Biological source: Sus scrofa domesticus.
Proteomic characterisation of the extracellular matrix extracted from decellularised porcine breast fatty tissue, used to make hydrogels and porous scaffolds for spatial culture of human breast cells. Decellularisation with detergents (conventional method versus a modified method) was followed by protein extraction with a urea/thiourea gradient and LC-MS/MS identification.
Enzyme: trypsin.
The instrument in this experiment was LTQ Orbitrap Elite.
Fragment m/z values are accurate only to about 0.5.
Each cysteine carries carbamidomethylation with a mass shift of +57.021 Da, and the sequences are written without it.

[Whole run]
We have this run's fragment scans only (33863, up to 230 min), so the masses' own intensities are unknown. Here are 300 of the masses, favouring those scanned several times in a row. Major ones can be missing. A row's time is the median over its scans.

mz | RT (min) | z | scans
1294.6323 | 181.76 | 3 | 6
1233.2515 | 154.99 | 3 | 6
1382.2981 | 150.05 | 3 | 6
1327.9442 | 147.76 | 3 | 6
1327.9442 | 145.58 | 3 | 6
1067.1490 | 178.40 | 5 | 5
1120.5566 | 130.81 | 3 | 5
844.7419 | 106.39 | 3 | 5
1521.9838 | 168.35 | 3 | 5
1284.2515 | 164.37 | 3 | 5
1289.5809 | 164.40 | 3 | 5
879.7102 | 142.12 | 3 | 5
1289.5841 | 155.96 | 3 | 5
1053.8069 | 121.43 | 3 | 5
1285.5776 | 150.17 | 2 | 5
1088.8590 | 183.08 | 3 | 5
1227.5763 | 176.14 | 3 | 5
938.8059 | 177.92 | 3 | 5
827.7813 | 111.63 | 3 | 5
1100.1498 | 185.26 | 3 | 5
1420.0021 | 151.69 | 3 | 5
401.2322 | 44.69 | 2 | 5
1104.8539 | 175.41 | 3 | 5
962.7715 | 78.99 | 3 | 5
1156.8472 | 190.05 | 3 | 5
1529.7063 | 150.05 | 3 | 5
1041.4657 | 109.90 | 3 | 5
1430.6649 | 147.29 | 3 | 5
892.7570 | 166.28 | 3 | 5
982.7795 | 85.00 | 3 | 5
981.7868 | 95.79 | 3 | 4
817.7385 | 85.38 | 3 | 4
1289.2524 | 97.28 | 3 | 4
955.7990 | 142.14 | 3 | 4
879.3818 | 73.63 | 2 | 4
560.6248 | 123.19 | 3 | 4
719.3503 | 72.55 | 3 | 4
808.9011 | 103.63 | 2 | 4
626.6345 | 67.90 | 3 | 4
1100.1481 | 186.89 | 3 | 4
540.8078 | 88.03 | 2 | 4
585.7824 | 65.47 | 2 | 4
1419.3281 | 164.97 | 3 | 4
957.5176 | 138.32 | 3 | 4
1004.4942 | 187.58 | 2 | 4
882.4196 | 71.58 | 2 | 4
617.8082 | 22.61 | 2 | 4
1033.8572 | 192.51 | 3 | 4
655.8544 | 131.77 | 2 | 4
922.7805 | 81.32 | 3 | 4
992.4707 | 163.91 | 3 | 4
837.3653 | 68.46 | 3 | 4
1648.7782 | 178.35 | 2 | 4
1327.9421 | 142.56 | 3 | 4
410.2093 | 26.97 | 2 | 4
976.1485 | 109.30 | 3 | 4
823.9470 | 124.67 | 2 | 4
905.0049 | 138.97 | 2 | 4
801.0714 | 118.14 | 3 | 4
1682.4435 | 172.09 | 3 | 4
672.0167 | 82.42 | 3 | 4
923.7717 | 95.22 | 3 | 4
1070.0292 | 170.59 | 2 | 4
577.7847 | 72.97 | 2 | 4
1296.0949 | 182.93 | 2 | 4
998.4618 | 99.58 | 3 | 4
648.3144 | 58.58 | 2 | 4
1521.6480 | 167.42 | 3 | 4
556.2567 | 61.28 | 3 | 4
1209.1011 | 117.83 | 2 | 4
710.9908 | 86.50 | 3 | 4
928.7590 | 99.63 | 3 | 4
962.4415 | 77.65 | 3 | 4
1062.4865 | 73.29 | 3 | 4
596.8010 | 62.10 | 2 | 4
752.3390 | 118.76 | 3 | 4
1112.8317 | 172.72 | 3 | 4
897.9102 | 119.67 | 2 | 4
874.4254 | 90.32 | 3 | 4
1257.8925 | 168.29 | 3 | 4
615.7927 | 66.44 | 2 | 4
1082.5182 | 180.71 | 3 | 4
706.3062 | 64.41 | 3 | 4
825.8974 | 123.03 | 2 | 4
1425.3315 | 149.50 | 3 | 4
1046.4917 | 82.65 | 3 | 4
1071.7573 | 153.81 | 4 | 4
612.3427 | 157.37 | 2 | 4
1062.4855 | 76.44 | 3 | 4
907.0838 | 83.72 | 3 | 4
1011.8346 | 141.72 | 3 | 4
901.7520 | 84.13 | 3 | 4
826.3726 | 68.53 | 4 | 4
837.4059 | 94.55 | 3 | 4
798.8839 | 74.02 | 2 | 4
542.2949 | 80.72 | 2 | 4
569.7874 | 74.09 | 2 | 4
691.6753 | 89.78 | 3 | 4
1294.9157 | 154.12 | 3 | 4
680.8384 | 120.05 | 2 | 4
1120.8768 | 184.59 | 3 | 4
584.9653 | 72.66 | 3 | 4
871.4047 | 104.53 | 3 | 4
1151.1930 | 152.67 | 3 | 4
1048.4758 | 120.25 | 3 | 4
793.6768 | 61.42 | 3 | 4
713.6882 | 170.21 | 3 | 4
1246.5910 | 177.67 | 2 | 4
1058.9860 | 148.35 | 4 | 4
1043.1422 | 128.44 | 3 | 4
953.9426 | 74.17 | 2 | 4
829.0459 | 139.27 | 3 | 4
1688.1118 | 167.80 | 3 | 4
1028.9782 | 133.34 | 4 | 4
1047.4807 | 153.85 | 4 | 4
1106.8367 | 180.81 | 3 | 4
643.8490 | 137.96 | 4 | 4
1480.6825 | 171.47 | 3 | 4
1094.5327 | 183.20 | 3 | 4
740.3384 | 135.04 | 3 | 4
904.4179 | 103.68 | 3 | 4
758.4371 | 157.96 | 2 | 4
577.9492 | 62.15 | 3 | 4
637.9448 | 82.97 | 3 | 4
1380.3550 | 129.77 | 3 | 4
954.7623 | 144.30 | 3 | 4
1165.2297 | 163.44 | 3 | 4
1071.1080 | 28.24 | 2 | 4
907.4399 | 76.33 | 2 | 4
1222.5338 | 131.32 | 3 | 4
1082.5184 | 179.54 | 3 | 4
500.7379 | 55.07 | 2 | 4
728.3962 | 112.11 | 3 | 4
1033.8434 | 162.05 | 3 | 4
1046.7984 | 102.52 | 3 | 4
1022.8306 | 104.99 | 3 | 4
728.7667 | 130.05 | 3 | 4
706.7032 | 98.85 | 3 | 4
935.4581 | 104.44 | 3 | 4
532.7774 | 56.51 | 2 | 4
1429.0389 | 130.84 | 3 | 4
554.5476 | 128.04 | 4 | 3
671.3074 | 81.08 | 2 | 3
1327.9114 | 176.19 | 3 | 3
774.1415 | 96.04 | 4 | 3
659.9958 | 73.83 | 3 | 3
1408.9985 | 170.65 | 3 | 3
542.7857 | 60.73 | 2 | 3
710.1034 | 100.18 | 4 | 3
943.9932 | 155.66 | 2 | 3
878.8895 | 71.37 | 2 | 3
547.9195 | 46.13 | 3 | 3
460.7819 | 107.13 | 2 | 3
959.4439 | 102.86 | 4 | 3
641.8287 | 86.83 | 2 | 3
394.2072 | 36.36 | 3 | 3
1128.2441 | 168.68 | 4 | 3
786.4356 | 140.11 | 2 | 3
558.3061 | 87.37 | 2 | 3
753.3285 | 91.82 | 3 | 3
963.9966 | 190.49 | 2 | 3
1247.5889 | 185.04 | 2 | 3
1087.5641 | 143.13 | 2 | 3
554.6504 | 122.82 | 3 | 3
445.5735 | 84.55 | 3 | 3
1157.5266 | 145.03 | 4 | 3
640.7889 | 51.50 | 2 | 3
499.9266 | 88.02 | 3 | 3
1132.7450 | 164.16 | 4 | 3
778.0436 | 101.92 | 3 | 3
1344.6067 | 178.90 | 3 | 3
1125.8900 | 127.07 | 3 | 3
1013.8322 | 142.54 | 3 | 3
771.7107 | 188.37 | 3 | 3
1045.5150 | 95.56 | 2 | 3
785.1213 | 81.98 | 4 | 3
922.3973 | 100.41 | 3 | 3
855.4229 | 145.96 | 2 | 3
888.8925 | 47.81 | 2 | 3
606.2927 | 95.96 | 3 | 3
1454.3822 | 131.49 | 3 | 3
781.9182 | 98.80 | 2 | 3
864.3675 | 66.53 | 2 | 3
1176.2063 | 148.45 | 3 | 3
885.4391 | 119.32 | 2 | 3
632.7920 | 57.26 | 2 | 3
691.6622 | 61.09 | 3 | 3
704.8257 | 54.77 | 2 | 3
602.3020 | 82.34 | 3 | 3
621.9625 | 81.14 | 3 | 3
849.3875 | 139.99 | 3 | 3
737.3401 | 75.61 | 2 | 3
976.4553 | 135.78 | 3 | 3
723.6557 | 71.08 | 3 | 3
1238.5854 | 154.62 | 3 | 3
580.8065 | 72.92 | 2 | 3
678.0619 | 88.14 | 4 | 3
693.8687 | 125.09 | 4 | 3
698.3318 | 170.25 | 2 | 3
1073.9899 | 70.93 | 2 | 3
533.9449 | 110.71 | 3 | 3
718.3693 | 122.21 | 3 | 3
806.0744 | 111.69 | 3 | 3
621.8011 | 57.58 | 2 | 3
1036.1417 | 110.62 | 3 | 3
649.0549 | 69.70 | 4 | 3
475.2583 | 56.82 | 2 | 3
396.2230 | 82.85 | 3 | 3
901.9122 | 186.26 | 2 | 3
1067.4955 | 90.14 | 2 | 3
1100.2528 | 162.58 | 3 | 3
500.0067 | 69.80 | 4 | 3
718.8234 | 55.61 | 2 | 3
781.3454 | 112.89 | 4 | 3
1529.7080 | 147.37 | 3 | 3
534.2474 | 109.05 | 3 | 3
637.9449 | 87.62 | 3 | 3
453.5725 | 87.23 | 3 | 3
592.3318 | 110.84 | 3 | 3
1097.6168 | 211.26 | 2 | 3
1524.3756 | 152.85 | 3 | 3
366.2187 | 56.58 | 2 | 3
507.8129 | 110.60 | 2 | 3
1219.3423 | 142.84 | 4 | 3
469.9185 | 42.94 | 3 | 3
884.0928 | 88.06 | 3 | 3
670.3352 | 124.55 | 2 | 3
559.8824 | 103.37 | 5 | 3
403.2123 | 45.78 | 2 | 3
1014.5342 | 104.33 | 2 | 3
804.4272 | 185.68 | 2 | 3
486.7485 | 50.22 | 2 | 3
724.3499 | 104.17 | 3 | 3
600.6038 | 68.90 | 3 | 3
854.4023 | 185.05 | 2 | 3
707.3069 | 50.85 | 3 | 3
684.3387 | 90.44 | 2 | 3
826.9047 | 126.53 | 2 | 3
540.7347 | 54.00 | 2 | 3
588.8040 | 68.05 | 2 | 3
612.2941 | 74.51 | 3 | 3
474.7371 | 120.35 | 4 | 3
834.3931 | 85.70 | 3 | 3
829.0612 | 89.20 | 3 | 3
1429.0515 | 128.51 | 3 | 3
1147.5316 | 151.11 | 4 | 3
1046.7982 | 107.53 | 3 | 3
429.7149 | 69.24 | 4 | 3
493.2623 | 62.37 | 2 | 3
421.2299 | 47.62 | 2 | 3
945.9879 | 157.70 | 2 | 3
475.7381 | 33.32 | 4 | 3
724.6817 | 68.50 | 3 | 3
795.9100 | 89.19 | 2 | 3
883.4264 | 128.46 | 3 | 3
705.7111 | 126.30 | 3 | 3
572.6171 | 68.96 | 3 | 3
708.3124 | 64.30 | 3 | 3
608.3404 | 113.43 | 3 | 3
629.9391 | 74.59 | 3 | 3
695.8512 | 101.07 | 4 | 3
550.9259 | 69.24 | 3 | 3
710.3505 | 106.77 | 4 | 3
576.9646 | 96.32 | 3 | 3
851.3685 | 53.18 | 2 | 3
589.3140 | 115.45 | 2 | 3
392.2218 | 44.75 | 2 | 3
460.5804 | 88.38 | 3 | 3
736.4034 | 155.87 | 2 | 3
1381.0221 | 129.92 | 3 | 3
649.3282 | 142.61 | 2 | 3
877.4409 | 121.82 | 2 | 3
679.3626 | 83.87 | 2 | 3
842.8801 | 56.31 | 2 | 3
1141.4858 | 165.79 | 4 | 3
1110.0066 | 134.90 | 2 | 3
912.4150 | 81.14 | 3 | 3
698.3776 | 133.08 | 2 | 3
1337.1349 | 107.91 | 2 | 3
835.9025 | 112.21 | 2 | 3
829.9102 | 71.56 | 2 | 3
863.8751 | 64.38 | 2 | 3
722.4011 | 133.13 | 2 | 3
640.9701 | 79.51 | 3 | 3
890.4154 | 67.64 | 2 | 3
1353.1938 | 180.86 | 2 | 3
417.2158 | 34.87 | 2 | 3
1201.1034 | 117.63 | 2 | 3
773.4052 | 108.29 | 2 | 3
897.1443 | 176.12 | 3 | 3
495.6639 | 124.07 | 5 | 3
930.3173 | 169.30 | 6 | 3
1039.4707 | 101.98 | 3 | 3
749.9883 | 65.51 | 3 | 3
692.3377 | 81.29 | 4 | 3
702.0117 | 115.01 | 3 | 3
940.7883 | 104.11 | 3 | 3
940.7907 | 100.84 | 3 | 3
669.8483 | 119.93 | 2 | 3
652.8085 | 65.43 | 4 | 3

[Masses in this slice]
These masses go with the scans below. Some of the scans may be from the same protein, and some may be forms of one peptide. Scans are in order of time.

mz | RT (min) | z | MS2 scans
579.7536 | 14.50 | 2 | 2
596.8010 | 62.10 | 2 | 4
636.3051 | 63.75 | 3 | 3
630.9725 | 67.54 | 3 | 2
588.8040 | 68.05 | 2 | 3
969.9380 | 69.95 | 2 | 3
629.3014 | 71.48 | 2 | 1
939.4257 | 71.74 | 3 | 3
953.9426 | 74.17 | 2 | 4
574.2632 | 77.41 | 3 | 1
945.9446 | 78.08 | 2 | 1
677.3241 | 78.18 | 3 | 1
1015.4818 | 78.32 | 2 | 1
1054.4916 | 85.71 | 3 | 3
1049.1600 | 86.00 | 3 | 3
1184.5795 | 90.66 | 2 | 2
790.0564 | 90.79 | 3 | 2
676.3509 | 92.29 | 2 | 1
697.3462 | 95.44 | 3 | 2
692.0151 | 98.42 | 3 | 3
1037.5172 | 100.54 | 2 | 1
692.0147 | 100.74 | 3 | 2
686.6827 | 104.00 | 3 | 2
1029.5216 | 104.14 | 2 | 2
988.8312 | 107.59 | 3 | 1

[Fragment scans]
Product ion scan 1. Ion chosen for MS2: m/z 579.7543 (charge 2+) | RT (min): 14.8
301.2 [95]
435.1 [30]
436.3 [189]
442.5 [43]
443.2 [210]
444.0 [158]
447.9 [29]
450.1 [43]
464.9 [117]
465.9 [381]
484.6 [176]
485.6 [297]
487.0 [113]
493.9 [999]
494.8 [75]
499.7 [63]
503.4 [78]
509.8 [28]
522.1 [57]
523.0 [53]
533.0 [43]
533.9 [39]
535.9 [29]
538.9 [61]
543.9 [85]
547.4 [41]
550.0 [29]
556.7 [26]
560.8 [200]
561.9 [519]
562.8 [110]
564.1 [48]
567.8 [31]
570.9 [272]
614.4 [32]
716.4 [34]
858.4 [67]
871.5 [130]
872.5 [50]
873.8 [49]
Annotated peaks: no ion series assigned
Suggested sequence: no peptide assigned

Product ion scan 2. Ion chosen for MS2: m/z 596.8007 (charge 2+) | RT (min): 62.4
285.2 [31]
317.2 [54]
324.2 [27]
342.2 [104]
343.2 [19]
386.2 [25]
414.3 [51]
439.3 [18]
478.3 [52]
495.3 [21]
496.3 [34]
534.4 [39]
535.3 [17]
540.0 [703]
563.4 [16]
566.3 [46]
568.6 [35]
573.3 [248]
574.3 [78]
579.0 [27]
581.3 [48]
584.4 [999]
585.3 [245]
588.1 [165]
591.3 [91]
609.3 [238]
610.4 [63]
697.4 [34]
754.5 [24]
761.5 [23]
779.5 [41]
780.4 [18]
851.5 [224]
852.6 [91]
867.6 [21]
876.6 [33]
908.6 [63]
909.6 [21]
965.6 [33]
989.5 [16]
Annotated peaks: 285.2: b4, 317.2: y3, 324.2: b5-H2O, 342.2: b5, 414.3: y4, 439.3: b6, 478.3: b7-H2O, 496.3: b7, 540.0: y12(2+), 566.3: y6-H2O, 584.4: y6, 585.3: y6 iso1, 588.1: parent-H2O(2+), 591.3: b8-H2O, 609.3: b8, 610.4: b8 iso1, 697.4: y7, 754.5: y8, 761.5: b10-H2O, 779.5: b10, 780.4: b10 iso1, 851.5: y9, 852.6: y9 iso1, 876.6: b11, 908.6: y10, 909.6: y10 iso1, 965.6: y11, 989.5: b12
Suggested sequence: GGP(ox)GGPGLP(ox)GPP(ox)GK - more likely than not, 75%
Protein: Collagen type III alpha 1 chain (COL3A1, A0A8D2BLC3), if the peptide is right

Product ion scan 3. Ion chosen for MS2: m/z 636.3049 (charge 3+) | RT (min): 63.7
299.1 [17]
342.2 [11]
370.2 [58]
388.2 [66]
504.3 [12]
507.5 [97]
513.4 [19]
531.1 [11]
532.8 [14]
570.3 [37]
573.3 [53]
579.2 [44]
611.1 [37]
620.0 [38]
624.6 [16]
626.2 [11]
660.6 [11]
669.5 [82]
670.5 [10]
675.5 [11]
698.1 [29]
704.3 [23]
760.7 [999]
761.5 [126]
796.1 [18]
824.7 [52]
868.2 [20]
Annotated peaks: 370.2: b5-H2O, 388.2: b5, 507.5: y16(3+), 570.3: y6, 579.2: y19(3+), 620.0: b14(2+), 669.5: y7 or b15(2+), 698.1: b16(2+), 704.3: y15(2+), 760.7: y16(2+), 824.7: y18(2+), 868.2: y19(2+)
Suggested sequence: GDSGAP(ox)GERGPP(ox)GAVGPSGPR - more likely than not, 65% or GDSGAP(ox)GERGP(ox)PGAVGPSGPR - less likely, 10%
The doubt is over which residue is modified.
Protein: Collagen type III alpha 1 chain (COL3A1, A0A8D2BLC3), if the peptide is right

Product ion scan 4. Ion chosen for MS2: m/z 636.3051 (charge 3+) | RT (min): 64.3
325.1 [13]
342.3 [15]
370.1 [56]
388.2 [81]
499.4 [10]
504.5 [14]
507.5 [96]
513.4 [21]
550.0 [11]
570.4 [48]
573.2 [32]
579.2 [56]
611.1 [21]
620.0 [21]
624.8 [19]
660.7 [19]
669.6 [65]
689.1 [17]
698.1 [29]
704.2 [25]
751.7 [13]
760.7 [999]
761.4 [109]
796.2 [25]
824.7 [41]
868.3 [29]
Annotated peaks: 370.1: b5-H2O, 388.2: b5, 507.5: y16(3+), 513.4: y5, 570.4: y6, 579.2: y19(3+), 620.0: b14(2+), 698.1: b16(2+), 704.2: y15(2+), 760.7: y16(2+), 796.2: y17(2+), 824.7: y18(2+), 868.3: y19(2+)
Suggested sequence: GDSGAP(ox)GERGPP(ox)GAVGPSGPR - more likely than not, 70%
Protein: Collagen type III alpha 1 chain (COL3A1, A0A8D2BLC3), if the peptide is right

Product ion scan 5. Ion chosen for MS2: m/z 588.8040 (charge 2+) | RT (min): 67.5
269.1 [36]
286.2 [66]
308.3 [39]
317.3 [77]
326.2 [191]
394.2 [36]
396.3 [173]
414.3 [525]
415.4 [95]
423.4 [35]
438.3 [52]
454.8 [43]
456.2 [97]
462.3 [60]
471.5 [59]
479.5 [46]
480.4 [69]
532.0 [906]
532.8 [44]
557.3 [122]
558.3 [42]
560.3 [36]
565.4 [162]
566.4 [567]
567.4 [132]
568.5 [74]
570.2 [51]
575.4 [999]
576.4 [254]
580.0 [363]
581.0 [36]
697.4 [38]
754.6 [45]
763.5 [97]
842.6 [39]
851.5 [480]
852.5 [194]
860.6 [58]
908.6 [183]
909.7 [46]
Annotated peaks: 269.1: b4, 308.3: b5-H2O, 317.3: y3, 326.2: b5, 396.3: y4-H2O, 414.3: y4, 415.4: y4 iso1, 423.4: b6, 462.3: b7-H2O, 471.5: y5, 480.4: b7, 532.0: y12(2+), 565.4: a8, 566.4: y6-H2O, 575.4: b8-H2O, 576.4: b8-H2O iso1, 580.0: parent-H2O(2+), 697.4: y7, 754.6: y8, 763.5: b10, 842.6: b11-H2O, 851.5: y9, 852.5: y9 iso1, 860.6: b11, 908.6: y10, 909.7: y10 iso1
Suggested sequence: GGPGGPGLP(ox)GPP(ox)GK - more likely than not, 75%
Protein: Collagen type III alpha 1 chain (COL3A1, A0A8D2BLC3), if the peptide is right

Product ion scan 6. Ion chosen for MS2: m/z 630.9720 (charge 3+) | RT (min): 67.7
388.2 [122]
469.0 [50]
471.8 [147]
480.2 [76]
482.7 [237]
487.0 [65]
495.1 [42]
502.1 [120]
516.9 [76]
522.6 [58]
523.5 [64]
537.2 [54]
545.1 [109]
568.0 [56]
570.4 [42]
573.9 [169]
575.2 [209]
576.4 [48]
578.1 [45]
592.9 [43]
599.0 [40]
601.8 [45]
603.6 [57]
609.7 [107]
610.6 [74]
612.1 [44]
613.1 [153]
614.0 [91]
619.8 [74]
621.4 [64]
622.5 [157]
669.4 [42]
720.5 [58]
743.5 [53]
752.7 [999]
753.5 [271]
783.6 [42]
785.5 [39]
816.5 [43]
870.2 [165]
Annotated peaks: no ion series assigned
Suggested sequence: not identified

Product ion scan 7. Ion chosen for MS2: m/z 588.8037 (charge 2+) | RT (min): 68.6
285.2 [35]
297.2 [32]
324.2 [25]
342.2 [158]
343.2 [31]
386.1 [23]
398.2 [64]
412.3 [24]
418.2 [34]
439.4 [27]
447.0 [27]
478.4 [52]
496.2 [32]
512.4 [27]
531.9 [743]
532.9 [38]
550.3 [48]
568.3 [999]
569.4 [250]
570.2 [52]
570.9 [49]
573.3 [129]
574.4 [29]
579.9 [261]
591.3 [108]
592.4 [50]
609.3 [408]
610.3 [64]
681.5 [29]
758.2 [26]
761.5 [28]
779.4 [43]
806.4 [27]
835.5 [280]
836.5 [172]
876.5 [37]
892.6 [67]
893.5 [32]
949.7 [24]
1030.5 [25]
Annotated peaks: 285.2: b4, 324.2: b5-H2O, 342.2: b5, 398.2: y4, 439.4: b6, 496.2: b7, 531.9: y12(2+), 550.3: y6-H2O, 568.3: y6, 569.4: y6 iso1, 579.9: parent-H2O(2+), 591.3: b8-H2O, 592.4: b8-H2O iso1, 609.3: b8, 610.3: b8 iso1, 681.5: y7, 761.5: b10-H2O, 779.4: b10, 835.5: y9, 836.5: y9 iso1, 876.5: b11, 892.6: y10, 893.5: y10 iso1, 1030.5: b13
Suggested sequence: GGP(ox)GGPGLP(ox)GPPGK - more likely than not, 75%
Protein: Collagen type III alpha 1 chain (COL3A1, A0A8D2BLC3), if the peptide is right

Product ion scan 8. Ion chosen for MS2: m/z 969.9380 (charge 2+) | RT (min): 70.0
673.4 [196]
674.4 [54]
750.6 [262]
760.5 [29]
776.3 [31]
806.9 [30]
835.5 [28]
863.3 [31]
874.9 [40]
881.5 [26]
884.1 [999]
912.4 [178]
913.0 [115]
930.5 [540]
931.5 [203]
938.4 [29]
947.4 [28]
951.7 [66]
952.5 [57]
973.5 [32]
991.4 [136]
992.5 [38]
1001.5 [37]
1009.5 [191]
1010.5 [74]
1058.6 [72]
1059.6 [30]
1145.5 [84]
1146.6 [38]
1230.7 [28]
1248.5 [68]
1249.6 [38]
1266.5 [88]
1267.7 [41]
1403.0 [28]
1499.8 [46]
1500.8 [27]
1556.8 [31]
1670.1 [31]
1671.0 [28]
Annotated peaks: 673.4: y7, 674.4: y7 iso1, 750.6: y17(2+), 760.5: y8, 776.3: b9-H2O, 835.5: y19(2+), 863.3: b10-H2O, 874.9: y20-H2O(2+), 881.5: b10, 884.1: y20(2+), 912.4: y21(2+) or y10-H2O, 930.5: y10, 931.5: y10 iso1, 938.4: b11, 991.4: b12-H2O, 992.5: b12-H2O iso1, 1001.5: y11, 1009.5: b12, 1010.5: b12 iso1, 1058.6: y12, 1059.6: y12 iso1, 1145.5: y13, 1146.6: y13 iso1, 1248.5: b15-H2O, 1266.5: b15, 1267.7: b15 iso1, 1499.8: y17, 1500.8: y17 iso1, 1556.8: y18
Suggested sequence: DGPP(ox)GPP(ox)GSSGAP(ox)GSP(ox)GVSGP(ox)K - more likely than not, 70%
Protein: Collagen type III alpha 1 chain (COL3A1, A0A8D2BLC3), if the peptide is right

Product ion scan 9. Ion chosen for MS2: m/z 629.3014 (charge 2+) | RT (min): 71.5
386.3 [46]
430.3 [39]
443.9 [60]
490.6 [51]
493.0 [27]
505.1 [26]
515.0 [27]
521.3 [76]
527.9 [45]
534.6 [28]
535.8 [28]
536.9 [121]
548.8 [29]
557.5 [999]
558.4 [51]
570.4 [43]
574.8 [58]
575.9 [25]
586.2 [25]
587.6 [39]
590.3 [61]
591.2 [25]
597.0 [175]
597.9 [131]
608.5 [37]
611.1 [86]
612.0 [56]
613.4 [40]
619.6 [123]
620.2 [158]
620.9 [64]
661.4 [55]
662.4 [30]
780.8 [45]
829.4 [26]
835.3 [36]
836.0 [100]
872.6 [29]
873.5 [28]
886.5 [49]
Annotated peaks: 386.3: y4, 557.5: y13(2+), 590.3: y6, 591.2: y6 iso1, 620.2: parent-H2O(2+), 661.4: y7, 662.4: y7 iso1, 872.6: b11, 886.5: y10
Suggested sequence: GSP(ox)GGPGAAGFPGGR - less likely, 35%
Protein: Collagen type III alpha 1 chain (COL3A1, A0A8D2BLC3), if the peptide is right

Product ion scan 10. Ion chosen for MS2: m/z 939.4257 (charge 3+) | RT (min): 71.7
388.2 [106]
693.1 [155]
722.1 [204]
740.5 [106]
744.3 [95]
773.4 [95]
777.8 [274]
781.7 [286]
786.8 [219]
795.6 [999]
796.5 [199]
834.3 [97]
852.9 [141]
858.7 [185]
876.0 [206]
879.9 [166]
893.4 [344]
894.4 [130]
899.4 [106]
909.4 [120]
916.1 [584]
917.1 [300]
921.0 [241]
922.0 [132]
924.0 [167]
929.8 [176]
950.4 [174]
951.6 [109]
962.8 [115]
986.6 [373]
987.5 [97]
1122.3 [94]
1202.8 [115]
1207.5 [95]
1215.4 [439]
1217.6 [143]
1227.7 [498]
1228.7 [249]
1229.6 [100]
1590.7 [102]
Annotated peaks: 388.2: y4, 722.1: b16(2+), 786.8: b17-H2O(2+) or b17-NH3(2+), 795.6: b17(2+), 893.4: b9, 894.4: b9 iso1, 916.1: b20(2+), 950.4: b10, 962.8: y21(2+), 986.6: y10, 987.5: y10 iso1, 1122.3: b24(2+), 1215.4: b26(2+), 1217.6: b13, 1227.7: y13, 1228.7: y13 iso1
Suggested sequence: GGP(ox)GERGEHGPP(ox)GPAGFP(ox)GAP(ox)GQNGEP(ox)GAK - less likely, 35%
Protein: Collagen type III alpha 1 chain (COL3A1, A0A8D2BLC3), if the peptide is right

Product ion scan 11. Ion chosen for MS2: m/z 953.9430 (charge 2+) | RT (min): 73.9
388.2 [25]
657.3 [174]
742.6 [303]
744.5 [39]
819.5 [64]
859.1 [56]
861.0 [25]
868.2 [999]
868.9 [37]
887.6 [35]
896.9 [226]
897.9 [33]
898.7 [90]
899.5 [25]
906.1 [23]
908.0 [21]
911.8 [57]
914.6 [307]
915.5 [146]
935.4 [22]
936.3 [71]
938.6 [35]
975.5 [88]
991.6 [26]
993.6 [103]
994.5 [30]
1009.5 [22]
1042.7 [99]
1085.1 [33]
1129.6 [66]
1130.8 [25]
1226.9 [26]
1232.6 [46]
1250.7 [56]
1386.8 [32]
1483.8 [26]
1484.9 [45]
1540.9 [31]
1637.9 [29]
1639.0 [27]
Annotated peaks: 388.2: y4, 657.3: y7, 742.6: y17(2+), 744.5: y8, 819.5: y19(2+), 859.1: y20-H2O(2+), 868.2: y20(2+), 887.6: y21-H2O(2+), 896.9: y21(2+), 914.6: y10, 915.5: y10 iso1, 975.5: b12-H2O, 993.6: b12, 994.5: b12 iso1, 1042.7: y12, 1129.6: y13, 1130.8: y13 iso1, 1232.6: b15-H2O, 1250.7: b15, 1386.8: y16, 1483.8: y17, 1540.9: y18, 1637.9: y19, 1639.0: y19 iso1
Suggested sequence: DGPPGPP(ox)GSSGAP(ox)GSP(ox)GVSGPK - more likely than not, 70%
Protein: Collagen type III alpha 1 chain (COL3A1, A0A8D2BLC3), if the peptide is right

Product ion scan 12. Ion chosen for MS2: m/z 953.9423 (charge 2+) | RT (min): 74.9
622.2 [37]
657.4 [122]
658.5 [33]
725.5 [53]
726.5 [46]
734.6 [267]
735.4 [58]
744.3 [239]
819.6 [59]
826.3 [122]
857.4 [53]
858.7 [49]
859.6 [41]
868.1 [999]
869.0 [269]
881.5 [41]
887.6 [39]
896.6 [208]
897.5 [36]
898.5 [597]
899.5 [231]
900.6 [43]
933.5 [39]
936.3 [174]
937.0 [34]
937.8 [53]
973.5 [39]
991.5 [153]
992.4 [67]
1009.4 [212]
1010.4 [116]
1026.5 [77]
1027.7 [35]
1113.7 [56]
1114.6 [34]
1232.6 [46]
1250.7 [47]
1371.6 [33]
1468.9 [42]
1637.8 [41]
Annotated peaks: 622.2: a7, 657.4: y7, 658.5: y7 iso1, 734.6: y17(2+), 744.3: y8, 819.6: y19(2+), 868.1: y20(2+), 896.6: y21(2+), 898.5: y10, 899.5: y10 iso1, 991.5: b12-H2O, 992.4: b12-H2O iso1, 1009.4: b12, 1010.4: b12 iso1, 1026.5: y12, 1027.7: y12 iso1, 1113.7: y13, 1114.6: y13 iso1, 1232.6: b15-H2O, 1250.7: b15, 1637.8: y19
Suggested sequence: DGPP(ox)GPP(ox)GSSGAPGSP(ox)GVSGPK - less likely, 35%
Protein: Collagen type III alpha 1 chain (COL3A1, A0A8D2BLC3), if the peptide is right

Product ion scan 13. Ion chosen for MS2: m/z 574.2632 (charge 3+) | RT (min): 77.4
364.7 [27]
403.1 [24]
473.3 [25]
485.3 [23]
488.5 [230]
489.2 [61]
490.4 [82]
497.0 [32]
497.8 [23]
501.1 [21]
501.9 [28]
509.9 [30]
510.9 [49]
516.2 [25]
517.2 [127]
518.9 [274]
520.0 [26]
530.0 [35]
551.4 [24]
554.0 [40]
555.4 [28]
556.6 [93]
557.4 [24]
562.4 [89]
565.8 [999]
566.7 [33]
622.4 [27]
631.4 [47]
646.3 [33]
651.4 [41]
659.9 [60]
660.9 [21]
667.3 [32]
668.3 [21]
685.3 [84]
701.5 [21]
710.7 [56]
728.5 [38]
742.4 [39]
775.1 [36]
Annotated peaks: 403.1: b4, 473.3: y5, 488.5: b11-H2O(2+), 490.4: y11(2+), 518.9: y12(2+), 685.3: b7, 728.5: y8, 742.4: b8
Suggested sequence: N(deam)GETGPQGPPGPTGPGGDK - highly likely, 95%
Protein: Collagen type III alpha 1 chain (COL3A1, A0A8D2BLC3)

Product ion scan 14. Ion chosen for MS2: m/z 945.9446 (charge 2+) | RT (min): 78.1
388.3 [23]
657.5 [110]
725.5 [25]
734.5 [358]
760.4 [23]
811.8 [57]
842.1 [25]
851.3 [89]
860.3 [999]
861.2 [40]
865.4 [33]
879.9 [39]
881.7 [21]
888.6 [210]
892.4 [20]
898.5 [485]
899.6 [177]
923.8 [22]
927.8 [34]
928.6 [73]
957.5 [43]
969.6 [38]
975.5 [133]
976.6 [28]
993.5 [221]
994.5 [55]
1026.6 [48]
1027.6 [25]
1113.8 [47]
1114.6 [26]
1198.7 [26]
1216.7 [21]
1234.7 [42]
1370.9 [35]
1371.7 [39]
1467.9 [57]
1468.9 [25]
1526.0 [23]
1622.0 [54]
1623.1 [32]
Annotated peaks: 388.3: y4, 657.5: y7, 725.5: y17-H2O(2+), 734.5: y17(2+), 760.4: b9-H2O, 851.3: y20-H2O(2+), 860.3: y20(2+), 865.4: b10, 881.7: y10-NH3, 888.6: y21(2+), 898.5: y10, 899.6: y10 iso1, 969.6: y11, 975.5: b12-H2O, 976.6: b12-H2O iso1, 993.5: b12, 994.5: b12 iso1, 1026.6: y12, 1027.6: y12 iso1, 1113.8: y13, 1114.6: y13 iso1, 1216.7: b15-H2O, 1234.7: b15, 1370.9: y16, 1467.9: y17, 1468.9: y17 iso1, 1622.0: y19, 1623.1: y19 iso1
Suggested sequence: DGPPGPP(ox)GSSGAPGSP(ox)GVSGPK - more likely than not, 65%
Protein: Collagen type III alpha 1 chain (COL3A1, A0A8D2BLC3), if the peptide is right

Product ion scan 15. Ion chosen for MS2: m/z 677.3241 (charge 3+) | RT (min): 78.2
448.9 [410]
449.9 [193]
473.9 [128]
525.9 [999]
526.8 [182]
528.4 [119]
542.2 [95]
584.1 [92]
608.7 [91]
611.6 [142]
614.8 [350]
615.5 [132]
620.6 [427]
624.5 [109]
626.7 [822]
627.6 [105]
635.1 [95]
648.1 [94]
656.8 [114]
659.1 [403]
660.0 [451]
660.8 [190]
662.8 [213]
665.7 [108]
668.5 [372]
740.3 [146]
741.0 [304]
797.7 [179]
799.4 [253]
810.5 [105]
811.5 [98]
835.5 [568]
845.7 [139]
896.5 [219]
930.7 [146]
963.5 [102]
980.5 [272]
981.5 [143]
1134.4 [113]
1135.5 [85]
Annotated peaks: 448.9: y10(2+), 525.9: y12(2+), 542.2: y6, 611.6: y14(2+), 668.5: y15(2+), 740.3: y17(2+), 799.4: y9, 845.7: y19(2+), 896.5: y10, 930.7: y21(2+), 980.5: b11, 981.5: b11 iso1, 1134.4: b13, 1135.5: b13 iso1
Suggested sequence: GLP(ox)GPP(ox)GSNGNPGPP(ox)GSSGPPGK - less likely, 25% or GLP(ox)GPP(ox)GSNGNPGPPGSSGPP(ox)GK - less likely, 10%
The doubt is over which residue is modified.
Protein: Collagen type III alpha 1 chain (COL3A1, A0A8D2BLC3), if the peptide is right

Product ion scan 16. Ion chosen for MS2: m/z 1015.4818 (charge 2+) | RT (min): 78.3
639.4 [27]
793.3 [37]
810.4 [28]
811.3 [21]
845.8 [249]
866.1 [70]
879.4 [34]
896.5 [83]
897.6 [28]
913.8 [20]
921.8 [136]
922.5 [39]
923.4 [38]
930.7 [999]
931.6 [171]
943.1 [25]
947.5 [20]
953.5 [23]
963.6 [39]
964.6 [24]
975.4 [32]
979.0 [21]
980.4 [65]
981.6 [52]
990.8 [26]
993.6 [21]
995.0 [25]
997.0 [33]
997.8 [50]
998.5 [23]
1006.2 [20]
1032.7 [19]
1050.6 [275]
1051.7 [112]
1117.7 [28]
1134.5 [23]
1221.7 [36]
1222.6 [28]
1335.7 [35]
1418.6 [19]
Annotated peaks: 845.8: y19(2+), 879.4: y10-NH3, 896.5: y10, 897.6: y10 iso1, 930.7: y21(2+), 953.5: y11, 980.4: b11, 981.6: b11 iso1, 1050.6: y12, 1051.7: y12 iso1, 1134.5: b13, 1221.7: y14, 1222.6: y14 iso1, 1335.7: y15
Suggested sequence: GLP(ox)GPP(ox)GSNGNPGPP(ox)GSSGPPGK - less likely, 15% or GLP(ox)GPP(ox)GSNGNPGPPGSSGPP(ox)GK - less likely, 15%
The doubt is over which residue is modified.
Protein: Collagen type III alpha 1 chain (COL3A1, A0A8D2BLC3), if the peptide is right

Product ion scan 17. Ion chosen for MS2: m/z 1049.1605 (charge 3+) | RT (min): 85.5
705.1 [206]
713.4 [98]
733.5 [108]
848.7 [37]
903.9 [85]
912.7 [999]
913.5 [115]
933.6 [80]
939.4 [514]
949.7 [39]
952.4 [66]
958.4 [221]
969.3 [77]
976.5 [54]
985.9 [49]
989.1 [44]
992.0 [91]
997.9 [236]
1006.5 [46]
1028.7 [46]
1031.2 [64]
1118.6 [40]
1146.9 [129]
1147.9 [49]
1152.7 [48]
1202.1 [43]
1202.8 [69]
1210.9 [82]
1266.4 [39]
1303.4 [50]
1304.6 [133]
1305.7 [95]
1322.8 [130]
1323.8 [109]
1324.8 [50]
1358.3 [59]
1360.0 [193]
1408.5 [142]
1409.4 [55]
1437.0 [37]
Annotated peaks: 705.1: y14(2+), 713.4: y7, 733.5: y15(2+), 912.7: y19(2+), 939.4: y29(3+), 958.4: y30(3+), 969.3: y20(2+), 992.0: y31(3+), 997.9: y21(2+), 1006.5: b11-H2O, 1146.9: y24(2+), 1152.7: b12, 1210.9: y25(2+), 1303.4: y27(2+), 1304.6: b14-H2O, 1322.8: b14, 1323.8: b14 iso1, 1360.0: y28(2+), 1408.5: y29(2+) or y14, 1437.0: y30(2+)
Suggested sequence: GDTGPP(ox)GQQGLQGLP(ox)GTSGPP(ox)GENGKP(ox)GEP(ox)GPK - less likely, 30%
Protein: Collagen type III alpha 1 chain (COL3A1, A0A8D2BLC3), if the peptide is right

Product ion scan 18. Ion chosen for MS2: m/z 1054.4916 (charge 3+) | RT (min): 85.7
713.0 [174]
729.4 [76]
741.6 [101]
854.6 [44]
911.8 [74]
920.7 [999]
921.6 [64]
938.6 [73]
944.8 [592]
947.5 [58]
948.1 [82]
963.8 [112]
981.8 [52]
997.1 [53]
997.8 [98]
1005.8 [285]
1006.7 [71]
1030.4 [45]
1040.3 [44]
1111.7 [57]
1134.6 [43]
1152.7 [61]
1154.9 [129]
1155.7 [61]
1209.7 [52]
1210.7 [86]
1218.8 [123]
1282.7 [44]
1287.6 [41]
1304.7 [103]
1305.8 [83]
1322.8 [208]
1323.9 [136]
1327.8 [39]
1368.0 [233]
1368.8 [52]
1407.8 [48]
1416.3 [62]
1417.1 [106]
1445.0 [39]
Annotated peaks: 713.0: y14(2+), 729.4: y7, 741.6: y15(2+), 854.6: b9, 920.7: y19(2+), 944.8: y29(3+), 963.8: y30(3+), 1005.8: y21(2+), 1134.6: b12-H2O, 1152.7: b12, 1154.9: y24(2+), 1209.7: b13, 1218.8: y25(2+), 1282.7: y26(2+), 1304.7: b14-H2O, 1305.8: b14-H2O iso1, 1322.8: b14, 1323.9: b14 iso1, 1327.8: y13, 1368.0: y28(2+), 1416.3: y29(2+), 1445.0: y30(2+)
Suggested sequence: GDTGPP(ox)GQQGLQGLP(ox)GTSGPP(ox)GENGKP(ox)GEP(ox)GP(ox)K - less likely, 30%
Protein: Collagen type III alpha 1 chain (COL3A1, A0A8D2BLC3), if the peptide is right

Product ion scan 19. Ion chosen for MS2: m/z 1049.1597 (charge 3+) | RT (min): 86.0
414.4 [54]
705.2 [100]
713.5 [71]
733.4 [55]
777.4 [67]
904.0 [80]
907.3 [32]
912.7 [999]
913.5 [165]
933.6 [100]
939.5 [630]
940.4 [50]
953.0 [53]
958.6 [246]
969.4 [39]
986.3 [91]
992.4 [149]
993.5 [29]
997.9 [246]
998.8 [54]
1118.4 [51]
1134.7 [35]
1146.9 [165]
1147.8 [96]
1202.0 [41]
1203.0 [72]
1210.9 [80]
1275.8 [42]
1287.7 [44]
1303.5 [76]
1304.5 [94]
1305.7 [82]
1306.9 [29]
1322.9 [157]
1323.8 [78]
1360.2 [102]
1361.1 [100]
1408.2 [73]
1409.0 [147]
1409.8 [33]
Annotated peaks: 414.4: y4, 705.2: y14(2+), 713.5: y7, 733.4: y15(2+), 912.7: y19(2+), 939.5: y29(3+), 969.4: y20(2+), 986.3: y31-H2O(3+) or y31-NH3(3+), 997.9: y21(2+), 1118.4: y23(2+), 1134.7: b12-H2O, 1146.9: y24(2+), 1210.9: y25(2+), 1303.5: y27(2+), 1322.9: b14, 1323.8: b14 iso1, 1408.2: y29(2+)
Suggested sequence: GDTGPP(ox)GQQGLQGLP(ox)GTSGPP(ox)GENGKP(ox)GEP(ox)GPK - less likely, 30%
Protein: Collagen type III alpha 1 chain (COL3A1, A0A8D2BLC3), if the peptide is right

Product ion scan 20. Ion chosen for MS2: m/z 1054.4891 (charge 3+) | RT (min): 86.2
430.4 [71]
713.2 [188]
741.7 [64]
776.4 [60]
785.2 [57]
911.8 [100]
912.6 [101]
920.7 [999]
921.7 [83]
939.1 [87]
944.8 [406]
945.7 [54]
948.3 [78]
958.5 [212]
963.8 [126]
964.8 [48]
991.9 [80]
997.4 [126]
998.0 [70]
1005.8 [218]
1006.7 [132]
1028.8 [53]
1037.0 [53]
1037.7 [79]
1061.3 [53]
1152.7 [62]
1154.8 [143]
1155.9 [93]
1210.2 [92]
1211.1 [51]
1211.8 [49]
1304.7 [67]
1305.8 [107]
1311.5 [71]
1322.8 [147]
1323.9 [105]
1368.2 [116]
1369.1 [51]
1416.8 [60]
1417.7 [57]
Annotated peaks: 430.4: y4, 713.2: y14(2+), 741.7: y15(2+), 785.2: y16(2+), 920.7: y19(2+), 944.8: y29(3+), 963.8: y30(3+), 997.4: y31(3+) or y21-NH3(2+), 1005.8: y21(2+), 1028.8: y10, 1152.7: b12, 1154.8: y24(2+), 1304.7: b14-H2O, 1305.8: b14-NH3, 1311.5: y27(2+), 1322.8: b14, 1323.9: b14 iso1
Suggested sequence: GDTGPP(ox)GQQGLQGLP(ox)GTSGPP(ox)GENGKP(ox)GEP(ox)GP(ox)K - less likely, 20% or GDTGPP(ox)GQQGLQGLP(ox)GTSGP(ox)P(ox)GENGKP(ox)GEP(ox)GPK - less likely, 10%
The doubt is over which residue is modified.
Protein: Collagen type III alpha 1 chain (COL3A1, A0A8D2BLC3), if the peptide is right

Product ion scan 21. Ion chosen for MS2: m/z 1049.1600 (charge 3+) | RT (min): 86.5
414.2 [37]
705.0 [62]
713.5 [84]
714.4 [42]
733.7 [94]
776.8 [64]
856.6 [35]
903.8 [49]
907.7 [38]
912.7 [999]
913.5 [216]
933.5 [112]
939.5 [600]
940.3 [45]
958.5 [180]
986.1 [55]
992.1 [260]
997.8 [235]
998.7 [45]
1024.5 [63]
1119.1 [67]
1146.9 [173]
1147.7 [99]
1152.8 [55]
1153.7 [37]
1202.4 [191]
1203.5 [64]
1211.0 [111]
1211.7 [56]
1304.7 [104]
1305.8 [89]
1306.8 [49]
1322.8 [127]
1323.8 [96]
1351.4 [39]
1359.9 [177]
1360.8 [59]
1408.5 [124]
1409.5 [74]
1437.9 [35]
Annotated peaks: 414.2: y4, 705.0: y14(2+), 713.5: y7, 714.4: y7 iso1, 733.7: y15(2+), 776.8: y16(2+), 912.7: y19(2+), 933.5: y29-H2O(3+) or y29-NH3(3+), 939.5: y29(3+), 958.5: y30(3+), 992.1: y31(3+), 997.8: y21(2+), 1024.5: b11, 1146.9: y24(2+), 1211.0: y25(2+), 1304.7: b14-H2O, 1305.8: b14-H2O iso1, 1322.8: b14, 1323.8: b14 iso1, 1359.9: y28(2+), 1408.5: y29(2+) or y14
Suggested sequence: GDTGPP(ox)GQQGLQGLP(ox)GTSGPP(ox)GENGKP(ox)GEP(ox)GPK - less likely, 30%
Protein: Collagen type III alpha 1 chain (COL3A1, A0A8D2BLC3), if the peptide is right

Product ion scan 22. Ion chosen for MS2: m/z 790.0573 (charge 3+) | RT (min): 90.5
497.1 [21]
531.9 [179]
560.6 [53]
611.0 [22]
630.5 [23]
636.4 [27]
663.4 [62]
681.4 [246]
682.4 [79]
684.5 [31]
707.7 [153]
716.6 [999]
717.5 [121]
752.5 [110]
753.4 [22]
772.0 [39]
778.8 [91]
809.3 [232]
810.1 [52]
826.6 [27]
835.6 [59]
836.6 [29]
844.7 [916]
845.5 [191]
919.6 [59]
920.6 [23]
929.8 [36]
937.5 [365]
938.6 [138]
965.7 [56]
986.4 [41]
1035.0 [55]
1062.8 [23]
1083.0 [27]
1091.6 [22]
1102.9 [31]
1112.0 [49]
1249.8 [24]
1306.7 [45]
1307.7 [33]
Annotated peaks: 531.9: y11(2+), 560.6: y12(2+), 611.0: y13(2+), 663.4: b8-H2O, 681.4: b8, 682.4: b8 iso1, 707.7: y16-H2O(2+), 716.6: y16(2+), 752.5: b9, 753.4: b9 iso1, 778.8: b19-H2O(2+), 809.3: y18(2+), 844.7: y19(2+), 919.6: b11-H2O, 920.6: b11-H2O iso1, 929.8: y21(2+), 937.5: b11, 938.6: b11 iso1, 965.7: y10, 986.4: y22(2+), 1035.0: y23(2+), 1249.8: b15, 1306.7: b16, 1307.7: b16 iso1
Suggested sequence: GEGGPP(ox)GIAGQPGGTGPP(ox)GPP(ox)GPQGVK - about even, 45% or GEGGPP(ox)GIAGQPGGTGPP(ox)GP(ox)PGPQGVK - less likely, 10% or GEGGPP(ox)GIAGQPGGTGP(ox)P(ox)GPPGPQGVK - less likely, 5%
The doubt is over which residue is modified.
Protein: Collagen type III alpha 1 chain (COL3A1, A0A8D2BLC3), if the peptide is right

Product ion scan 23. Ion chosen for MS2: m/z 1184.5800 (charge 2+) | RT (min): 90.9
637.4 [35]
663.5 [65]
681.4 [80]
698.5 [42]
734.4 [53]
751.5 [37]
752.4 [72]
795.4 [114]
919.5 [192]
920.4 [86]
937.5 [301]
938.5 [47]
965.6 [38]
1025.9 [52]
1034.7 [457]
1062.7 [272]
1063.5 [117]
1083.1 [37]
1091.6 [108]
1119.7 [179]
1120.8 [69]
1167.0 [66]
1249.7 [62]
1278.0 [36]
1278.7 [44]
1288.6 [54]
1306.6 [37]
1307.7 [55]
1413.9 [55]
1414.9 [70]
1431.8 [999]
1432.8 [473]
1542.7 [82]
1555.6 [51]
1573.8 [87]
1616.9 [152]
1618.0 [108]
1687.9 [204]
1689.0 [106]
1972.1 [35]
Annotated peaks: 663.5: b8-H2O, 681.4: b8, 698.5: y7, 734.4: b9-H2O, 752.4: b9, 795.4: y8, 919.5: b11-H2O, 937.5: b11, 938.5: b11 iso1, 965.6: y10, 1034.7: y23(2+), 1062.7: y11, 1063.5: y11 iso1, 1091.6: b13, 1119.7: y12, 1120.8: y12 iso1, 1249.7: b15, 1278.7: a16, 1288.6: b16-H2O, 1306.6: b16, 1413.9: y16-H2O, 1414.9: y16-NH3, 1431.8: y16, 1432.8: y16 iso1, 1542.7: y17-NH3, 1573.8: b19, 1616.9: y18, 1618.0: y18 iso1, 1687.9: y19, 1689.0: y19 iso1
Suggested sequence: GEGGPP(ox)GIAGQPGGTGPP(ox)GPP(ox)GPQGVK - less likely, 25% or GEGGPP(ox)GIAGQPGGTGPP(ox)GPPGP(ox)QGVK - less likely, 10%
The doubt is over which residue is modified.
Protein: Collagen type III alpha 1 chain (COL3A1, A0A8D2BLC3), if the peptide is right

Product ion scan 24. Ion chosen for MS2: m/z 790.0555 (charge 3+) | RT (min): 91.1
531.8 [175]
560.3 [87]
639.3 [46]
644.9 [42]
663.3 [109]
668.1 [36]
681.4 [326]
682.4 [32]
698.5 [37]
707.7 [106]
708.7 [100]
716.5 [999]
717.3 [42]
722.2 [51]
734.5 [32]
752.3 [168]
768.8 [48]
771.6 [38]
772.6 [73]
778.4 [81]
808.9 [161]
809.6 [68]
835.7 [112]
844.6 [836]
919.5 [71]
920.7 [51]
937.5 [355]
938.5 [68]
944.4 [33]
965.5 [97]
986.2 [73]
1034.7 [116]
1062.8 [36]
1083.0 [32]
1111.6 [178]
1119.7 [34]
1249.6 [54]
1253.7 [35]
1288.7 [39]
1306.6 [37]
Annotated peaks: 531.8: y11(2+), 560.3: y12(2+), 639.3: y14(2+), 644.9: b16-H2O(2+), 663.3: b8-H2O, 668.1: y15(2+), 681.4: b8, 682.4: b8 iso1, 698.5: y7, 716.5: y16(2+), 752.3: b9, 778.4: b19-H2O(2+) or y8-NH3, 808.9: y18(2+), 835.7: y19-H2O(2+) or b20(2+), 844.6: y19(2+), 919.5: b11-H2O, 920.7: b11-H2O iso1, 937.5: b11, 938.5: b11 iso1, 965.5: y10, 986.2: y22(2+), 1034.7: y23(2+), 1111.6: b26(2+), 1119.7: y12, 1249.6: b15, 1288.7: b16-H2O, 1306.6: b16
Suggested sequence: GEGGPP(ox)GIAGQPGGTGPP(ox)GPP(ox)GPQGVK - less likely, 30%
Protein: Collagen type III alpha 1 chain (COL3A1, A0A8D2BLC3), if the peptide is right

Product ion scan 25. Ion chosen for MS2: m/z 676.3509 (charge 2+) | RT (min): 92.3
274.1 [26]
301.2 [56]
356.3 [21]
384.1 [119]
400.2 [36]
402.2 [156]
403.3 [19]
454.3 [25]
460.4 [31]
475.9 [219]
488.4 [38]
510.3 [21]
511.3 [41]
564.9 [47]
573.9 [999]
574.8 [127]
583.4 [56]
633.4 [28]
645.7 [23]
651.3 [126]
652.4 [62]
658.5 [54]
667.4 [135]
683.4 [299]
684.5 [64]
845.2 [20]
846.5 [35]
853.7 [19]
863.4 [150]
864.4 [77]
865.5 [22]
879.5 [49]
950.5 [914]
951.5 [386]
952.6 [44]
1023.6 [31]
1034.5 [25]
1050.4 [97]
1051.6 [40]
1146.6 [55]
Annotated peaks: 274.1: b3, 384.1: b5-H2O, 400.2: y4, 402.2: b5, 403.3: b5 iso1, 475.9: y10(2+), 511.3: y11(2+), 583.4: y13(2+), 651.3: b8-H2O, 652.4: b8-H2O iso1, 667.4: parent-H2O(2+), 683.4: y7, 684.5: y7 iso1, 950.5: y10, 951.5: y10 iso1, 1023.6: b12
Suggested sequence: GESGAPGLP(ox)GIAGPR - more likely than not, 75%
Protein: Collagen type III alpha 1 chain (COL3A1, A0A8D2BLC3), if the peptide is right

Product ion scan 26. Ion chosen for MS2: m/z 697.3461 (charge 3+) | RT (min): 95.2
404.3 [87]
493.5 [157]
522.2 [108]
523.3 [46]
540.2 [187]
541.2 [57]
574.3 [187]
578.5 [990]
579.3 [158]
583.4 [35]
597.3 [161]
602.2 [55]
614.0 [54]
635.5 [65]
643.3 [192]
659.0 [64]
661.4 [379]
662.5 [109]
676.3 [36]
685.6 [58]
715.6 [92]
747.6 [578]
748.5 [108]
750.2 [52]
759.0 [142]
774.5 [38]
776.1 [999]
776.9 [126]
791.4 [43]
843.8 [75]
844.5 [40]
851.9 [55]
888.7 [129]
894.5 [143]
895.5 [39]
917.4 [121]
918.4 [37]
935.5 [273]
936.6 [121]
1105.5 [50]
Annotated peaks: 404.3: y4, 493.5: y11(2+), 522.2: b6-H2O or y12(2+), 540.2: b6, 541.2: b6 iso1, 574.3: y6, 578.5: y13(2+), 597.3: b7, 614.0: y14(2+), 643.3: y7-H2O, 659.0: b16(2+), 661.4: y7, 662.5: y7 iso1, 676.3: b8-H2O, 715.6: b17(2+), 747.6: y17(2+), 759.0: b18(2+), 774.5: y8, 776.1: y18(2+), 843.8: b20(2+), 888.7: y20(2+), 894.5: b21(2+), 917.4: b11-H2O or y21(2+), 935.5: b11, 936.6: b11 iso1, 1105.5: b13
Suggested sequence: GSP(ox)GPQGPP(ox)GAP(ox)GPGGISGITGAR - about even, 45% or GSPGP(ox)QGPP(ox)GAP(ox)GPGGISGITGAR - less likely, 15% or GSP(ox)GPQGPP(ox)GAPGP(ox)GGISGITGAR - less likely, 5%
The doubt is over which residue is modified.
Protein: Collagen type III alpha 1 chain (COL3A1, A0A8D2BLC3), if the peptide is right

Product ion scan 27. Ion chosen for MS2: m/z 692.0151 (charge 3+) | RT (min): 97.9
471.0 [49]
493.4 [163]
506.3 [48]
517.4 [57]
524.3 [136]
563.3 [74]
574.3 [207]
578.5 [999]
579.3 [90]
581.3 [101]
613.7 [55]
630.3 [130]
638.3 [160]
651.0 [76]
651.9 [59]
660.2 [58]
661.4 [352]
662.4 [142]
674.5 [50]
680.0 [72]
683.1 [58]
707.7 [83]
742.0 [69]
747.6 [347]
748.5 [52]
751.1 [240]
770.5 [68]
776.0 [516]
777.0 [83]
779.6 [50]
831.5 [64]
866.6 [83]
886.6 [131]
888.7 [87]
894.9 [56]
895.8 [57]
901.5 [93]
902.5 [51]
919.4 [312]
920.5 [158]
Annotated peaks: 493.4: y11(2+), 506.3: b6-H2O, 517.4: y5, 524.3: b6, 563.3: b7-H2O, 574.3: y6, 578.5: y13(2+), 581.3: b7, 651.0: b16(2+), 660.2: b8-H2O, 661.4: y7, 662.4: y7 iso1, 707.7: b17(2+), 747.6: y17(2+), 751.1: b18(2+), 770.5: b19-H2O(2+), 776.0: y18(2+), 886.6: b21(2+), 888.7: y20(2+) or y10, 901.5: b11-H2O, 919.4: b11, 920.5: b11 iso1
Suggested sequence: GSPGPQGPP(ox)GAP(ox)GPGGISGITGAR - less likely, 35% or GSPGPQGPP(ox)GAPGP(ox)GGISGITGAR - less likely, 5%
The doubt is over which residue is modified.
Protein: Collagen type III alpha 1 chain (COL3A1, A0A8D2BLC3), if the peptide is right

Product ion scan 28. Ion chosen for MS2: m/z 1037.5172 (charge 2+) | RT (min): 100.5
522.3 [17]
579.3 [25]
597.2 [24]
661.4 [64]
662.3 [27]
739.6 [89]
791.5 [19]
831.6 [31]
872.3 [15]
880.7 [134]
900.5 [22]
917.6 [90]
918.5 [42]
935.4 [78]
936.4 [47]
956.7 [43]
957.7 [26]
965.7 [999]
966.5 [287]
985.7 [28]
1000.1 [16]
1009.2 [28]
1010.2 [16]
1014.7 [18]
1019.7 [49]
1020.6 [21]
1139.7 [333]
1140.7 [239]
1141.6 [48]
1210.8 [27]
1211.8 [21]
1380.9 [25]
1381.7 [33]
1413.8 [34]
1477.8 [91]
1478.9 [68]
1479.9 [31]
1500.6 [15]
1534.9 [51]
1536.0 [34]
Annotated peaks: 522.3: b6-H2O, 579.3: b7-H2O, 661.4: y7, 662.3: y7 iso1, 739.6: y17(2+), 831.6: y9, 880.7: y20(2+), 917.6: b11-H2O, 935.4: b11, 936.4: b11 iso1, 965.7: y22(2+), 985.7: y11, 1009.2: y23(2+), 1139.7: y13, 1140.7: y13 iso1, 1210.8: y14, 1211.8: y14 iso1, 1380.9: y16, 1413.8: b17, 1477.8: y17, 1478.9: y17 iso1, 1534.9: y18, 1536.0: y18 iso1
Suggested sequence: GSP(ox)GPQGPP(ox)GAPGPGGISGITGAR - more likely than not, 70%
Protein: Collagen type III alpha 1 chain (COL3A1, A0A8D2BLC3), if the peptide is right

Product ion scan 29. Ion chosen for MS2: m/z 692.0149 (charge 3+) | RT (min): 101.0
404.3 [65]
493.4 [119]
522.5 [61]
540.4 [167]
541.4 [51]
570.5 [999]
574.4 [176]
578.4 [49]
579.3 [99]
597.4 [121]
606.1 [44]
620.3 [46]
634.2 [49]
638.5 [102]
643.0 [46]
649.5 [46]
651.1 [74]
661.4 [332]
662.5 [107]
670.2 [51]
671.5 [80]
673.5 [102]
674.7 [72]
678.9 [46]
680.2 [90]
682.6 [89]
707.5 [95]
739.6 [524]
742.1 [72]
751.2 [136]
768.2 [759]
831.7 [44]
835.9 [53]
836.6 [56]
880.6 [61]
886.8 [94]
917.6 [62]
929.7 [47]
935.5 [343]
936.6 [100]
Annotated peaks: 404.3: y4, 493.4: y11(2+), 540.4: b6, 541.4: b6 iso1, 570.5: y13(2+), 574.4: y6, 579.3: b7-H2O, 597.4: b7, 606.1: y14(2+), 661.4: y7, 662.5: y7 iso1, 707.5: b17(2+), 739.6: y17(2+), 751.2: b18(2+), 768.2: y18(2+), 831.7: y9, 880.6: y20(2+), 886.8: b21(2+), 935.5: b11, 936.6: b11 iso1
Suggested sequence: GSP(ox)GPQGPP(ox)GAPGPGGISGITGAR - about even, 60% or GSP(ox)GPQGP(ox)PGAPGPGGISGITGAR - less likely, 10%
The doubt is over which residue is modified.
Protein: Collagen type III alpha 1 chain (COL3A1, A0A8D2BLC3), if the peptide is right

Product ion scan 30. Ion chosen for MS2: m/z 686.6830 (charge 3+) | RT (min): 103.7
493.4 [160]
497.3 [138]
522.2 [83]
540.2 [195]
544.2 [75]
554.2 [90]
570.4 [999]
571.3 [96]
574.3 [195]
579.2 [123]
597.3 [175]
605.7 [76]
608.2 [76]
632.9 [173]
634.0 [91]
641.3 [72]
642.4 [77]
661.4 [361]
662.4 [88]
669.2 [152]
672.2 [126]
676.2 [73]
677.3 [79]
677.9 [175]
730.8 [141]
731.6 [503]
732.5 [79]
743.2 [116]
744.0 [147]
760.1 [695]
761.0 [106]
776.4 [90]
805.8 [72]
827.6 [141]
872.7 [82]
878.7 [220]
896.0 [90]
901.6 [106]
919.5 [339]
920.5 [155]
Annotated peaks: 493.4: y11(2+), 522.2: b6-H2O or y12(2+), 540.2: b6, 570.4: y13(2+), 574.3: y6, 597.3: b7, 661.4: y7, 662.4: y7 iso1, 677.3: b8-NH3, 731.6: y17(2+), 760.1: y18(2+), 872.7: y20(2+), 878.7: b21(2+), 919.5: b11, 920.5: b11 iso1
Suggested sequence: GSP(ox)GPQGPPGAPGPGGISGITGAR - less likely, 35%
Protein: Collagen type III alpha 1 chain (COL3A1, A0A8D2BLC3), if the peptide is right

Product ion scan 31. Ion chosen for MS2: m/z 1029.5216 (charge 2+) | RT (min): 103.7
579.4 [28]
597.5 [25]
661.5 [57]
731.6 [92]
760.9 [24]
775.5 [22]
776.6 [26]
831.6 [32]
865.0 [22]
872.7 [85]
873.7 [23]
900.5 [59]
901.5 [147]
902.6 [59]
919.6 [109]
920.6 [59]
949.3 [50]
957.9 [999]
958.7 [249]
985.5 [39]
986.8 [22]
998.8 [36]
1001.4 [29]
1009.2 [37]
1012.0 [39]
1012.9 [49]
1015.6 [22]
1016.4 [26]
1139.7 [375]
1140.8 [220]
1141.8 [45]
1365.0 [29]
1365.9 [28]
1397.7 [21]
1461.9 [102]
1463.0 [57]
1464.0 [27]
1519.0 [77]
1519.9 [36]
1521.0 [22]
Annotated peaks: 579.4: b7-H2O, 597.5: b7, 661.5: y7, 731.6: y17(2+), 831.6: y9, 872.7: y20(2+), 901.5: b11-H2O, 919.6: b11, 920.6: b11 iso1, 957.9: y22(2+), 985.5: y11, 1139.7: y13, 1140.8: y13 iso1, 1397.7: b17, 1461.9: y17, 1463.0: y17 iso1, 1519.0: y18, 1519.9: y18 iso1
Suggested sequence: GSP(ox)GPQGPPGAPGPGGISGITGAR - more likely than not, 70%
Protein: Collagen type III alpha 1 chain (COL3A1, A0A8D2BLC3), if the peptide is right

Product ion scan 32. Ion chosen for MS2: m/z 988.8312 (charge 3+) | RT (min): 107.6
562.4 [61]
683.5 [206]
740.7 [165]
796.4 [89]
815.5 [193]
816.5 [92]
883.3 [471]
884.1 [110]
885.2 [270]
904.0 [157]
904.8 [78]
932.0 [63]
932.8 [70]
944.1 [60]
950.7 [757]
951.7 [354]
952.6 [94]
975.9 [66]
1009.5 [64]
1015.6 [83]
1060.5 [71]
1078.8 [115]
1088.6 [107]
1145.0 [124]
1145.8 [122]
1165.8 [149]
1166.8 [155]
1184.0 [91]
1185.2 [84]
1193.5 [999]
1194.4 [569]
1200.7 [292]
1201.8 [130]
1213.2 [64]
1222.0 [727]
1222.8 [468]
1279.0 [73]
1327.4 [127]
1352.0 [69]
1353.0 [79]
Annotated peaks: 562.4: b7-H2O, 683.5: y7, 740.7: y16(2+), 883.3: y19(2+), 885.2: y29(3+), 904.0: y30(3+), 944.1: b21(2+), 950.7: y10, 951.7: y10 iso1, 975.9: y21(2+), 1015.6: b12, 1078.8: y12, 1145.0: y25(2+), 1165.8: y13, 1193.5: y26(2+), 1200.7: b14, 1201.8: b14 iso1, 1222.0: y27(2+), 1352.0: y15
Suggested sequence: GPTGPIGPP(ox)GPAGQP(ox)GDKGESGAPGLP(ox)GIAGPR - less likely, 30%
Protein: Collagen type III alpha 1 chain (COL3A1, A0A8D2BLC3), if the peptide is right

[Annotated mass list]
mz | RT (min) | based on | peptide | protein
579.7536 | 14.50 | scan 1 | unlabelled | -
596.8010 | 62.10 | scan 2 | GGP(ox)GGPGLP(ox)GPP(ox)GK (uncertain) | COL3A1, if the peptide is right
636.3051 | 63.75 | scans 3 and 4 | GDSGAP(ox)GERGPP(ox)GAVGPSGPR (uncertain) | COL3A1, if the peptide is right
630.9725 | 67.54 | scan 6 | unlabelled | -
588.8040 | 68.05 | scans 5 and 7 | GGP(ox)GGPGLP(ox)GPPGK (uncertain) | COL3A1, if the peptide is right
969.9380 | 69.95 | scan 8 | DGPP(ox)GPP(ox)GSSGAP(ox)GSP(ox)GVSGP(ox)K (uncertain) | COL3A1, if the peptide is right
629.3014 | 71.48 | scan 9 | GSP(ox)GGPGAAGFPGGR (only a guess) | COL3A1, if the peptide is right
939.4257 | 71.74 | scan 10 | GGP(ox)GERGEHGPP(ox)GPAGFP(ox)GAP(ox)GQNGEP(ox)GAK (only a guess) | COL3A1, if the peptide is right
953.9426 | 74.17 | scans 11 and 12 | DGPPGPP(ox)GSSGAP(ox)GSP(ox)GVSGPK (uncertain) | COL3A1, if the peptide is right
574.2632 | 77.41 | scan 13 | N(deam)GETGPQGPPGPTGPGGDK | COL3A1
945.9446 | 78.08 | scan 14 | DGPPGPP(ox)GSSGAPGSP(ox)GVSGPK (uncertain) | COL3A1, if the peptide is right
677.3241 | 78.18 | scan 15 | GLP(ox)GPP(ox)GSNGNPGPP(ox)GSSGPPGK (only a guess) | COL3A1, if the peptide is right
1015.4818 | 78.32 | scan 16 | GLP(ox)GPP(ox)GSNGNPGPP(ox)GSSGPPGK (only a guess) | COL3A1, if the peptide is right
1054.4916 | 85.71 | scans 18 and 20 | GDTGPP(ox)GQQGLQGLP(ox)GTSGPP(ox)GENGKP(ox)GEP(ox)GP(ox)K (only a guess) | COL3A1, if the peptide is right
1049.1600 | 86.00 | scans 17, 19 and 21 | GDTGPP(ox)GQQGLQGLP(ox)GTSGPP(ox)GENGKP(ox)GEP(ox)GPK (only a guess) | COL3A1, if the peptide is right
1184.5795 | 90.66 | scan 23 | GEGGPP(ox)GIAGQPGGTGPP(ox)GPP(ox)GPQGVK (only a guess) | COL3A1, if the peptide is right
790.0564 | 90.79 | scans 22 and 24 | GEGGPP(ox)GIAGQPGGTGPP(ox)GPP(ox)GPQGVK (only a guess) | COL3A1, if the peptide is right
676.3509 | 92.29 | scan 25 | GESGAPGLP(ox)GIAGPR (uncertain) | COL3A1, if the peptide is right
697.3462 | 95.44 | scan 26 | GSP(ox)GPQGPP(ox)GAP(ox)GPGGISGITGAR (only a guess) | COL3A1, if the peptide is right
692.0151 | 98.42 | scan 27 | GSPGPQGPP(ox)GAP(ox)GPGGISGITGAR (only a guess) | COL3A1, if the peptide is right
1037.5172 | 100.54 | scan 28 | GSP(ox)GPQGPP(ox)GAPGPGGISGITGAR (uncertain) | COL3A1, if the peptide is right
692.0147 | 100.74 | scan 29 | GSP(ox)GPQGPP(ox)GAPGPGGISGITGAR (uncertain) | COL3A1, if the peptide is right
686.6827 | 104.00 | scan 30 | GSP(ox)GPQGPPGAPGPGGISGITGAR (only a guess) | COL3A1, if the peptide is right
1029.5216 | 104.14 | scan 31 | GSP(ox)GPQGPPGAPGPGGISGITGAR (uncertain) | COL3A1, if the peptide is right
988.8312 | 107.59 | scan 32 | GPTGPIGPP(ox)GPAGQP(ox)GDKGESGAPGLP(ox)GIAGPR (only a guess) | COL3A1, if the peptide is right